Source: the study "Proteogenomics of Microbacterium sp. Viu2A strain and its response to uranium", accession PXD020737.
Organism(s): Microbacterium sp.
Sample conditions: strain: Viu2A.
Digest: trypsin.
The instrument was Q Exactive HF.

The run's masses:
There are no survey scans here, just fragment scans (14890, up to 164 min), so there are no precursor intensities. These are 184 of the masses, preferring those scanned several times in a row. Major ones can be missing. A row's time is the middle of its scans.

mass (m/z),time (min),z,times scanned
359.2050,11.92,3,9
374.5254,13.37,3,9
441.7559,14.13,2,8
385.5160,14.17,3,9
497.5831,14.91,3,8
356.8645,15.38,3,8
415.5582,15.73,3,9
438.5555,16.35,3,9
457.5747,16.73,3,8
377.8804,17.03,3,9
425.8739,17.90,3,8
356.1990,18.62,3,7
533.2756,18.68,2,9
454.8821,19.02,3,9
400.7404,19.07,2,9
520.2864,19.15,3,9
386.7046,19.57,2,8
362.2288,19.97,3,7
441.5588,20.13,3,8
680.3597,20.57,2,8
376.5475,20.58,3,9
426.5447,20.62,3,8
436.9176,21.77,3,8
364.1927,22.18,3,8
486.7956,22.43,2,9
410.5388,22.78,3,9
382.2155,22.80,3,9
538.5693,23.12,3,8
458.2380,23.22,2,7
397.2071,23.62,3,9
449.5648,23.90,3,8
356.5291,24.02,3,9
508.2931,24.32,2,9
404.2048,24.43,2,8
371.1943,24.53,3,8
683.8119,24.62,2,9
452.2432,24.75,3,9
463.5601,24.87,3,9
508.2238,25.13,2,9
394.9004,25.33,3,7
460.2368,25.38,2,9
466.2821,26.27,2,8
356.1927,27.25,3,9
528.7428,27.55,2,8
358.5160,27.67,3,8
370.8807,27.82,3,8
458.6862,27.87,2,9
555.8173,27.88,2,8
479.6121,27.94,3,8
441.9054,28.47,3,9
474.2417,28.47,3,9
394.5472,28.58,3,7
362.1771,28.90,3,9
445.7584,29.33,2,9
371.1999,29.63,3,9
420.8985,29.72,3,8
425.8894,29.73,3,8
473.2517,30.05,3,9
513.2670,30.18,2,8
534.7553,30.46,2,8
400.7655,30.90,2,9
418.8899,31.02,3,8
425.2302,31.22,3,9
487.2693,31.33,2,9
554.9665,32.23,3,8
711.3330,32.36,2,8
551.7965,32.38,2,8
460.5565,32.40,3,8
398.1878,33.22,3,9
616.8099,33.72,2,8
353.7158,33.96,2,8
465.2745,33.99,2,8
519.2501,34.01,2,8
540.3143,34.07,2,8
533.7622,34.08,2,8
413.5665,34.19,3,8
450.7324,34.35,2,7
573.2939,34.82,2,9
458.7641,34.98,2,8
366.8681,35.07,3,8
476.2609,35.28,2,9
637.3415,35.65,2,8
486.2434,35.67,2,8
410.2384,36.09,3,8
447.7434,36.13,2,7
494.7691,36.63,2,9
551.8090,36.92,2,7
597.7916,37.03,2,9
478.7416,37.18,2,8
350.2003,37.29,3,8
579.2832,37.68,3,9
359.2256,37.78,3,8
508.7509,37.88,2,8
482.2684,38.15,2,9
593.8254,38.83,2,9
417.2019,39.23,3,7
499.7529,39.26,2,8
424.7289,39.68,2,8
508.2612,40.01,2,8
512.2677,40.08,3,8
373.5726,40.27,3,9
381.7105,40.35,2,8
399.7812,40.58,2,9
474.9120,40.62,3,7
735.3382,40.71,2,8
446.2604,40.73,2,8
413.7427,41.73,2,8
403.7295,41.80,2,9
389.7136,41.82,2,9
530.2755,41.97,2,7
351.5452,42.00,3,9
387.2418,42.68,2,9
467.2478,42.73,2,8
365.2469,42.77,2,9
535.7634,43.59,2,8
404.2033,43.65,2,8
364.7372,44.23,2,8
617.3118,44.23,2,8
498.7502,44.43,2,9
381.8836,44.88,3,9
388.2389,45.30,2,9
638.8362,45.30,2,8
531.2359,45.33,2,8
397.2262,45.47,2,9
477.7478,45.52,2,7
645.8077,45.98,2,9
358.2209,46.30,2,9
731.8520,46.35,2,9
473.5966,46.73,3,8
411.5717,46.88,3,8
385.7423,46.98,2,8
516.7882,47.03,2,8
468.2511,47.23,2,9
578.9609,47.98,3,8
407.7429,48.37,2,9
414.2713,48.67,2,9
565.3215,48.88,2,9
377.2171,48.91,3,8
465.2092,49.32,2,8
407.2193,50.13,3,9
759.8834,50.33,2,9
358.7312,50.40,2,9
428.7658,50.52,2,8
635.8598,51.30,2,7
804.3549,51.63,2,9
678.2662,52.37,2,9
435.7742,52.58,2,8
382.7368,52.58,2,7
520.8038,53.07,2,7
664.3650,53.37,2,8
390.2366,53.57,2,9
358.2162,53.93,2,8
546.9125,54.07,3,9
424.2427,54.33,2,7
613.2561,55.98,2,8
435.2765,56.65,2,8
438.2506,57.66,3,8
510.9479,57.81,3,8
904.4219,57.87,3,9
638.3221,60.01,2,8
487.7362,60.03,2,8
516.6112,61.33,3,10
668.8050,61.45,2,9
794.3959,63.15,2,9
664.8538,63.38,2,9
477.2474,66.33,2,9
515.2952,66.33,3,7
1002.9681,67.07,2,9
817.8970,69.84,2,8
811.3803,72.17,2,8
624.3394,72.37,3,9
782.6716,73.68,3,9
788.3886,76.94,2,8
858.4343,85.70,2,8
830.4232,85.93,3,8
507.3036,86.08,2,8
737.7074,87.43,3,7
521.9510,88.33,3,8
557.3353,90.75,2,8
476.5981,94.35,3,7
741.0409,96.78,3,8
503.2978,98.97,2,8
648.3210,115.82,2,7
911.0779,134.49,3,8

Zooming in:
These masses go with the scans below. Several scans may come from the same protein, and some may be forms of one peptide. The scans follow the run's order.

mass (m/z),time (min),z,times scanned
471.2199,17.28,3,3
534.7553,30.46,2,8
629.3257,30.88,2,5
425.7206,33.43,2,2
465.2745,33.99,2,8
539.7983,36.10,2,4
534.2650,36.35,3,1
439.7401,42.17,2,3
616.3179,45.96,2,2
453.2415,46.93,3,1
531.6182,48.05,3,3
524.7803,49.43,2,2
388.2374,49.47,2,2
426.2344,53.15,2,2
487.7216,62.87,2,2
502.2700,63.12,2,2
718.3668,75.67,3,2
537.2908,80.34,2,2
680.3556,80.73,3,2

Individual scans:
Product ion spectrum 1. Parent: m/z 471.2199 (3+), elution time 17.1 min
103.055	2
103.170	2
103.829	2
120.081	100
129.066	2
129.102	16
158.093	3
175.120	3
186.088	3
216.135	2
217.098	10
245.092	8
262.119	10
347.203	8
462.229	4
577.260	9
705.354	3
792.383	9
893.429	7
Hits:
1. FNAGETSKDDATR [99%]
Protein: Phosphoglycerate kinase (pgk, A0AAD3X5J6, Microbacterium maritypicum)
Annotation:
imm. F: 120.081
internal AG: 129.066
y1-NH3: 158.093
y1: 175.120
internal NA: 186.088
internal SK: 216.135
b2-NH3: 245.092
b2: 262.119
y3: 347.203
y4: 462.229
y5: 577.260
y6: 705.354
y7: 792.383
y8: 893.429

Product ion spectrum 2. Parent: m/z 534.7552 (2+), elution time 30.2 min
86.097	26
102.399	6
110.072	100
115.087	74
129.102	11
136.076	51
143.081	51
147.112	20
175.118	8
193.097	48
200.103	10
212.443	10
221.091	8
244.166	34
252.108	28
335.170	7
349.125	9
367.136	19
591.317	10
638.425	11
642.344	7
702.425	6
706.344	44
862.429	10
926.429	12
Hits:
1. AAGYDTVM[Oxidation]PK [99%]
Protein: Amidinotransferase (F6W70_01740, A0A4Y4BAQ2, Microbacterium maritypicum)
Annotation:
a2: 115.087
y1-H2O: 129.102
imm. Y: 136.076
b2: 143.081
y1: 147.112
internal GY-CO: 193.097
b3: 200.103
internal GY: 221.091
y2: 244.166
y5: 591.317
y6-CH4SO: 642.344
y6: 706.344
y8-CH4SO: 862.429
y8: 926.429

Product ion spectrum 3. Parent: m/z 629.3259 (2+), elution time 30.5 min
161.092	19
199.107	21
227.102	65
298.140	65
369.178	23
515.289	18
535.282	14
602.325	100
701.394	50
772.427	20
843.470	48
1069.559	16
Hits:
1. STPEAAVSTAPAR [99%]
Protein: Amidinotransferase (F6W70_01740, A0A4Y4BAQ2, Microbacterium maritypicum)
Annotation:
a2: 161.092
internal TP: 199.107
internal PE: 227.102
internal PEA: 298.140
internal PEAA: 369.178
y5: 515.289
y11^2: 535.282
y6: 602.325
y7: 701.394
y8: 772.427
y9: 843.470
y11: 1069.559

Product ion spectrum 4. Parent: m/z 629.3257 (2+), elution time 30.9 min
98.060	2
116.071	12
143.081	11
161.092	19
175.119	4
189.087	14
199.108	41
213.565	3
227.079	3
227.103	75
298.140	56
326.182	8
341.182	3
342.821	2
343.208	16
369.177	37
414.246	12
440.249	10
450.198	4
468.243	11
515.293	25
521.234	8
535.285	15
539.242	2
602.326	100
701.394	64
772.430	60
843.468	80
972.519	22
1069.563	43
Same precursor as scan 3 and at about the same time. Recurring here: scan 3's y5, y6, y7, y8, y9, y11 and y11^2.
Hits:
1. STPEAAVSTAPAR [99%]
Protein: Amidinotransferase (F6W70_01740, A0A4Y4BAQ2, Microbacterium maritypicum)
Annotation:
internal AA: 143.081
a2: 161.092
y1: 175.119
b2: 189.087
internal TP: 199.108
internal PE: 227.103
internal PEA: 298.140
y3-NH3: 326.182
internal TAPA: 341.182
y3: 343.208
internal PEAA: 369.177
y4: 414.246
internal PEAAV: 468.243
y5: 515.293
y11^2: 535.285
b6-H2O: 539.242
y6: 602.326
y7: 701.394
y8: 772.430
y9: 843.468
y10: 972.519
y11: 1069.563

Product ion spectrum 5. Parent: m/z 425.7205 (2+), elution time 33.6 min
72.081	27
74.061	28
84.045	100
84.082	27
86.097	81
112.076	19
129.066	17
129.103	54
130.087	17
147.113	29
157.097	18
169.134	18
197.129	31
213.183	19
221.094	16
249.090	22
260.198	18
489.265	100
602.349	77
Hits:
1. M[Oxidation]TLDNLK [99%]
Protein: Pyruvate dehydrogenase (Acetyl-transferring), homodimeric type (aceE, A0ACD4BAR4, Microbacterium maritypicum)
Annotation:
imm. T: 74.061
imm. K-NH3: 84.082
imm. L/I: 86.097
y1-H2O: 129.103
y1-NH3: 130.087
y1: 147.113
a2: 221.094
b2: 249.090
y2: 260.198
y4: 489.265
y5: 602.349

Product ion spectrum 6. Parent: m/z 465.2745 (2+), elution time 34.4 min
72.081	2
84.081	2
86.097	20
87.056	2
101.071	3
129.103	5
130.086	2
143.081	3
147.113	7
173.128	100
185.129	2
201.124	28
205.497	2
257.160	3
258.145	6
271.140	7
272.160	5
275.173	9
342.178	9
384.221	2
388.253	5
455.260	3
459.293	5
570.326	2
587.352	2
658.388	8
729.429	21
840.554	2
Hits:
1. SLAAQAIQK [99%]
Protein: Pyruvate dehydrogenase (Acetyl-transferring), homodimeric type (aceE, A0ACD4BAR4, Microbacterium maritypicum)
Annotation:
imm. K-NH3: 84.081
imm. L/I: 86.097
imm. Q: 101.071
y1-H2O: 129.103
y1-NH3: 130.086
internal AA: 143.081
y1: 147.113
a2: 173.128
internal LA: 185.129
b2: 201.124
y2-H2O: 257.160
y2-NH3: 258.145
internal AAQ: 271.140
b3: 272.160
y2: 275.173
internal AAQA: 342.178
y3: 388.253
y4: 459.293
y5-NH3: 570.326
y5: 587.352
y6: 658.388
y7: 729.429

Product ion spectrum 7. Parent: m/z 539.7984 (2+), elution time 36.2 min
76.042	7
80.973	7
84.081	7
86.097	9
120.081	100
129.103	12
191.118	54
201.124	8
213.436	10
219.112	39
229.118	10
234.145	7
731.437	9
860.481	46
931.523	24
Hits:
1. FAEVIRESK [99%]
Protein: Phosphoglycerate kinase (pgk, A0AAD3X5J6, Microbacterium maritypicum)
Annotation:
imm. K-NH3: 84.081
imm. L/I: 86.097
imm. F: 120.081
y1-H2O: 129.103
a2: 191.118
internal EV-CO: 201.124
b2: 219.112
internal EV: 229.118
y2: 234.145
y6: 731.437
y7: 860.481
y8: 931.523

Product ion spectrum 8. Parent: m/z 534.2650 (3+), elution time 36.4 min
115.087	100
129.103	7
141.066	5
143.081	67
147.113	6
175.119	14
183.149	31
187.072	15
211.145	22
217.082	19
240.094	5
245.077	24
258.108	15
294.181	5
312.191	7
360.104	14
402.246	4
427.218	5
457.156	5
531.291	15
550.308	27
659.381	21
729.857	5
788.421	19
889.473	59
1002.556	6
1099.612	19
Hits:
1. AADEDPITEKEVQR [99%]
Protein: ABC transporter ATP-binding protein/permease (NMQ05_05535, A0ACD4B985, Microbacterium maritypicum)
Annotation:
a2: 115.087
b2: 143.081
y1: 175.119
internal PI-CO: 183.149
internal AD: 187.072
internal PI: 211.145
internal DE-CO: 217.082
internal DE: 245.077
b3: 258.108
internal PIT-H2O: 294.181
internal PIT: 312.191
internal DED: 360.104
y3: 402.246
internal DPIT: 427.218
internal DEDP: 457.156
y4: 531.291
y9^2: 550.308
y5: 659.381
y12^2: 729.857
y6: 788.421
y7: 889.473
y8: 1002.556
y9: 1099.612

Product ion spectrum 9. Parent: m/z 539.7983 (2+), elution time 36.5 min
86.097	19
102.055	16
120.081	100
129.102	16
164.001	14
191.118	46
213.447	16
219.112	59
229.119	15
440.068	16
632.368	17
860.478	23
Hits:
1. FAEVIRESK [90%]
Protein: Phosphoglycerate kinase (pgk, A0AAD3X5J6, Microbacterium maritypicum)
Annotation:
imm. L/I: 86.097
imm. E: 102.055
imm. F: 120.081
y1-H2O: 129.102
a2: 191.118
b2: 219.112
internal EV: 229.119
y5: 632.368
y7: 860.478

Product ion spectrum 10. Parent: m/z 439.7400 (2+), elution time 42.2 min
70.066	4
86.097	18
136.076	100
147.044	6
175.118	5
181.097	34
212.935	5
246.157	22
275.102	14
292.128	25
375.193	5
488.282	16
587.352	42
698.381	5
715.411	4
Hits:
1. YQVLEAR [99%]
Protein: indole-3-glycerol-phosphate synthase (trpC1, A0A4Y4B577, Microbacterium maritypicum)
Annotation:
imm. L/I: 86.097
imm. Y: 136.076
y1: 175.118
y2: 246.157
b2-NH3: 275.102
b2: 292.128
y3: 375.193
y4: 488.282
y5: 587.352
y6-NH3: 698.381
y6: 715.411

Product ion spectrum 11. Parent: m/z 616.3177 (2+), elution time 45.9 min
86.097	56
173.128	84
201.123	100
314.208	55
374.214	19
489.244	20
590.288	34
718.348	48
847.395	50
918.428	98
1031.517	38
Hits:
1. SLLAEQTDAAGR [99%]
Protein: Agmatine deiminase family protein (NMQ05_15235, A0ACD4B4V3, Microbacterium maritypicum)
Annotation:
imm. L/I: 86.097
a2: 173.128
b2: 201.123
b3: 314.208
y4: 374.214
y5: 489.244
y6: 590.288
y7: 718.348
y8: 847.395
y9: 918.428
y10: 1031.517

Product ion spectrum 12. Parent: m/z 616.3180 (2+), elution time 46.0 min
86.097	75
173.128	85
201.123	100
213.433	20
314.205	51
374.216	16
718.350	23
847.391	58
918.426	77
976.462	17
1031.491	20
Same precursor as scan 11 and at about the same time. Recurring here: that scan's b2, b3, y4, y7, y8 and y9.
Hits:
1. SLLAEQTDAAGR [90%]
Protein: Agmatine deiminase family protein (NMQ05_15235, A0ACD4B4V3, Microbacterium maritypicum)
Annotation:
imm. L/I: 86.097
a2: 173.128
b2: 201.123
b3: 314.205
y4: 374.216
y7: 718.350
y8: 847.391
y9: 918.426

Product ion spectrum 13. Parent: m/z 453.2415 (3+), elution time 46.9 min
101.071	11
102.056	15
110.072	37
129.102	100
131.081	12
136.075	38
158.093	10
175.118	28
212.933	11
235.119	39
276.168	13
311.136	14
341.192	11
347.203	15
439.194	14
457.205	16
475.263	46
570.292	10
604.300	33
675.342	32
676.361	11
Hits:
1. QAQEILAEQATR [99%]
Protein: 30S ribosomal protein S2 (rpsB, A0ACD4B1K3, Microbacterium maritypicum)
Annotation:
a1: 101.071
imm. E: 102.056
y1-NH3: 158.093
y1: 175.118
y2: 276.168
b3-NH3: 311.136
y3: 347.203
b4-H2O: 439.194
b4: 457.205
y4: 475.263
b5: 570.292
y5: 604.300
y6: 675.342

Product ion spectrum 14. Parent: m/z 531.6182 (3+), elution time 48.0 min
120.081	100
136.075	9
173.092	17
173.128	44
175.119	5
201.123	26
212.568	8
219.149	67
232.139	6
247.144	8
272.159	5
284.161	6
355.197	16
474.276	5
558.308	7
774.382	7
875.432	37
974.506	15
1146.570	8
Hits:
1. FVTVTAVTGNENGRK [90%]
Protein: Acyl-CoA dehydrogenase family protein (NMQ05_09255, A0ACD4B1F0, Microbacterium maritypicum)
Annotation:
imm. F: 120.081
internal TA: 173.092
internal VT-CO: 173.128
internal VT: 201.123
a2: 219.149
b2: 247.144
internal VTA: 272.159
y4: 474.276
y7: 774.382
y8: 875.432
y9: 974.506
y11: 1146.570

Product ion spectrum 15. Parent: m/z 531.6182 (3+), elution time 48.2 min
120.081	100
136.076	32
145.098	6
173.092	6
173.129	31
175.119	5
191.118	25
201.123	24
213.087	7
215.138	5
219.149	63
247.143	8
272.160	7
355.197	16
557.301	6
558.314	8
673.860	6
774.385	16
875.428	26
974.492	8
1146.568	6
Same precursor as scan 14 and at about the same time. Shared peaks include that scan's b2, y7, y8, y9 and y11.
Hits:
1. FVTVTAVTGNENGRK [90%]
Protein: Acyl-CoA dehydrogenase family protein (NMQ05_09255, A0ACD4B1F0, Microbacterium maritypicum)
Annotation:
imm. F: 120.081
internal TA-CO: 145.098
internal TA: 173.092
internal VT-CO: 173.129
internal VT: 201.123
a2: 219.149
b2: 247.143
internal VTA: 272.160
y13^2: 673.860
y7: 774.385
y8: 875.428
y9: 974.492
y11: 1146.568

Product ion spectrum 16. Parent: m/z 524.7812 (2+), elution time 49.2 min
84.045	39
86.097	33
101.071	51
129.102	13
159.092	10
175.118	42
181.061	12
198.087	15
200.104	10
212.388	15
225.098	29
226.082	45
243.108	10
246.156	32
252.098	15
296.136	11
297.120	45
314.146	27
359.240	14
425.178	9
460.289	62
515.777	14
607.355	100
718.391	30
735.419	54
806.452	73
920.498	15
Hits:
1. QNAQFTLAR [99%]
Protein: Acyl-CoA dehydrogenase family protein (NMQ05_09255, A0ACD4B1F0, Microbacterium maritypicum)
Annotation:
imm. Q-NH3: 84.045
imm. L/I: 86.097
a1: 101.071
y1: 175.118
internal AQ: 200.104
b2-H2O: 225.098
b2-NH3: 226.082
b2: 243.108
y2: 246.156
b3-H2O: 296.136
b3-NH3: 297.120
b3: 314.146
y3: 359.240
b4-NH3: 425.178
y4: 460.289
precursor-H2O^2: 515.777
y5: 607.355
y6-NH3: 718.391
y6: 735.419
y7: 806.452
y8: 920.498

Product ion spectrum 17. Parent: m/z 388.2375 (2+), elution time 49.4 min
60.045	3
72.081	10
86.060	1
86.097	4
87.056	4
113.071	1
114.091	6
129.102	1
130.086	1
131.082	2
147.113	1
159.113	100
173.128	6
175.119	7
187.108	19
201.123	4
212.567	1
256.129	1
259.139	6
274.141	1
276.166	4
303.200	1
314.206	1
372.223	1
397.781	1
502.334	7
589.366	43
Hits:
1. SVSLLTR [95%]
Protein: 30S ribosomal protein S2 (rpsB, A0ACD4B1K3, Microbacterium maritypicum)
Annotation:
a1: 60.045
imm. V: 72.081
imm. L/I: 86.097
a2: 159.113
internal SL-CO: 173.128
y1: 175.119
b2: 187.108
internal SL: 201.123
b3-H2O: 256.129
y2-NH3: 259.139
b3: 274.141
y2: 276.166
internal SLL: 314.206
y3-NH3: 372.223
y4: 502.334
y5: 589.366

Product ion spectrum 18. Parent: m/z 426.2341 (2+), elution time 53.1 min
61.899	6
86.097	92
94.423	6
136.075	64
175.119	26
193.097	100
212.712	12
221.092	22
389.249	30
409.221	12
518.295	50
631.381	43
Hits:
1. GYIETLR [90%]
Protein: DUF885 domain-containing protein (MLI01_18650, A0A4Y4B987, Microbacterium maritypicum)
Annotation:
imm. L/I: 86.097
imm. Y: 136.075
y1: 175.119
a2: 193.097
b2: 221.092
y3: 389.249
y4: 518.295
y5: 631.381

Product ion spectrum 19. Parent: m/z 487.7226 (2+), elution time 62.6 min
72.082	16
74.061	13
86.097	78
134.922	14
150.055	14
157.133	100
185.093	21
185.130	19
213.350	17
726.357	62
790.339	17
Hits:
1. TM[Oxidation]DFAAFR [60%]
Protein: Serine hydroxymethyltransferase (NMQ05_05625, A0ACD4B882, Microbacterium maritypicum), if the peptide is right
Annotation:
a1: 74.061
b2-CH4SO: 185.093
y6: 726.357

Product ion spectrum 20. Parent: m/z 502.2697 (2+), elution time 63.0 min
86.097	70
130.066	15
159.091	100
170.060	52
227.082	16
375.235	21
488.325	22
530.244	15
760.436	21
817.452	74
Hits:
1. WGSGQLLSR [99%]
Protein: ABC transporter ATP-binding protein/permease (NMQ05_05535, A0ACD4B985, Microbacterium maritypicum)
Annotation:
imm. L/I: 86.097
imm. W: 159.091
y3: 375.235
y4: 488.325
y7: 760.436
y8: 817.452

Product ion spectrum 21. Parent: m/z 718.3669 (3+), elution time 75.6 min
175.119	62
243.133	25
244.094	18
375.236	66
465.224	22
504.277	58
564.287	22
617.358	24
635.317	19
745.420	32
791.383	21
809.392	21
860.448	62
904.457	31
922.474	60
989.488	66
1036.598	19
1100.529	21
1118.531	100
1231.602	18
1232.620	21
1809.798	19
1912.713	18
Hits:
1. AQGHAVASSLLEEDQLETVR [99%]
Protein: Phosphoglycerate kinase (pgk, A0AAD3X5J6, Microbacterium maritypicum)
Annotation:
y1: 175.119
internal LE: 243.133
internal DQ: 244.094
y3: 375.236
b5: 465.224
y4: 504.277
b6: 564.287
y5: 617.358
b7: 635.317
y6: 745.420
b9-H2O: 791.383
b9: 809.392
y7: 860.448
b10-H2O: 904.457
b10: 922.474
y8: 989.488
y9-H2O: 1100.529
y9: 1118.531
y10: 1231.602

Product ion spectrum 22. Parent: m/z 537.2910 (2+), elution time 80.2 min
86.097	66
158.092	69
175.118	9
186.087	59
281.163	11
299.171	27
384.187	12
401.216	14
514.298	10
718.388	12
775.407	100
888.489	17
Hits:
1. NALGGFLPER [99%]
Protein: Pyruvate dehydrogenase (Acetyl-transferring), homodimeric type (aceE, A0ACD4BAR4, Microbacterium maritypicum)
Annotation:
imm. L/I: 86.097
a2: 158.092
y1: 175.118
b2: 186.087
b3-H2O: 281.163
b3: 299.171
y3-NH3: 384.187
y3: 401.216
y4: 514.298
y6: 718.388
y7: 775.407
y8: 888.489

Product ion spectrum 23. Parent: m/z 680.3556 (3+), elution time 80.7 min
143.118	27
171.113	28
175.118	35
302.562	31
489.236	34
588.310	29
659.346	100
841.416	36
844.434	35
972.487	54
Hits:
1. VAEEQANVLIQNAAVQADR [90%]
Protein: Cell division initiation protein (MLI01_26730, A0A4Y4B7L8, Microbacterium maritypicum)
Annotation:
a2: 143.118
b2: 171.113
y1: 175.118
y4: 489.236
y5: 588.310
y6: 659.346
b8: 841.416
y8: 844.434
y9: 972.487

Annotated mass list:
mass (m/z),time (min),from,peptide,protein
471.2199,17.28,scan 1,FNAGETSKDDATR,pgk
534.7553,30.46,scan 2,AAGYDTVM[Oxidation]PK,Amidinotransferase (A0A4Y4BAQ2)
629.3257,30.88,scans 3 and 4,STPEAAVSTAPAR,Amidinotransferase (A0A4Y4BAQ2)
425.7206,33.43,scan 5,M[Oxidation]TLDNLK,aceE
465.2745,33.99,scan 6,SLAAQAIQK,aceE
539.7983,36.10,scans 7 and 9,FAEVIRESK,pgk
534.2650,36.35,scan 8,AADEDPITEKEVQR,ABC transporter ATP-binding protein/permease (A0ACD4B985)
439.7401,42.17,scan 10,YQVLEAR,trpC1
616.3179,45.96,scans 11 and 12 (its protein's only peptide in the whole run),SLLAEQTDAAGR,Agmatine deiminase family protein (A0ACD4B4V3) (rests on one peptide)
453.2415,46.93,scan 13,QAQEILAEQATR,rpsB
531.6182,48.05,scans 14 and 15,FVTVTAVTGNENGRK,Acyl-CoA dehydrogenase family protein (A0ACD4B1F0)
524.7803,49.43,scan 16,QNAQFTLAR,Acyl-CoA dehydrogenase family protein (A0ACD4B1F0)
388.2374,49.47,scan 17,SVSLLTR,rpsB
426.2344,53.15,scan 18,GYIETLR,DUF885 domain-containing protein (A0A4Y4B987)
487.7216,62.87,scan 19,TM[Oxidation]DFAAFR (uncertain),"Serine hydroxymethyltransferase (A0ACD4B882), if the peptide is right"
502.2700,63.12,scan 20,WGSGQLLSR,ABC transporter ATP-binding protein/permease (A0ACD4B985)
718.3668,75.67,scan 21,AQGHAVASSLLEEDQLETVR,pgk
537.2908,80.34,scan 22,NALGGFLPER,aceE
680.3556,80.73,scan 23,VAEEQANVLIQNAAVQADR,Cell division initiation protein (A0A4Y4B7L8)

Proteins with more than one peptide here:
- Scans 1, 7, 9 and 21: 3 peptides of Phosphoglycerate kinase (pgk, A0AAD3X5J6, Microbacterium maritypicum). These scans cover residues 120-132, 233-252 and 313-321 of its 404 residues.
- Scans 2, 3 and 4: 2 peptides of Amidinotransferase (F6W70_01740, A0A4Y4BAQ2, Microbacterium maritypicum). These scans cover residues 2-14 and 117-126 of its 292 residues.
- Scans 5, 6 and 22: 3 peptides of Pyruvate dehydrogenase (Acetyl-transferring), homodimeric type (aceE, A0ACD4BAR4, Microbacterium maritypicum). These scans cover residues 421-427, 469-478 and 882-890 of its 908 residues.
- Scans 8 and 20: 2 peptides of ABC transporter ATP-binding protein/permease (NMQ05_05535, A0ACD4B985, Microbacterium maritypicum). These scans cover residues 128-136 and 630-643 of its 643 residues.
- Scans 13 and 17: 2 peptides of 30S ribosomal protein S2 (rpsB, A0ACD4B1K3, Microbacterium maritypicum). These scans cover residues 75-86 and 210-216 of its 316 residues.
- Scans 14, 15 and 16: 2 peptides of Acyl-CoA dehydrogenase family protein (NMQ05_09255, A0ACD4B1F0, Microbacterium maritypicum). These scans cover residues 166-180 and 280-288 of its 382 residues.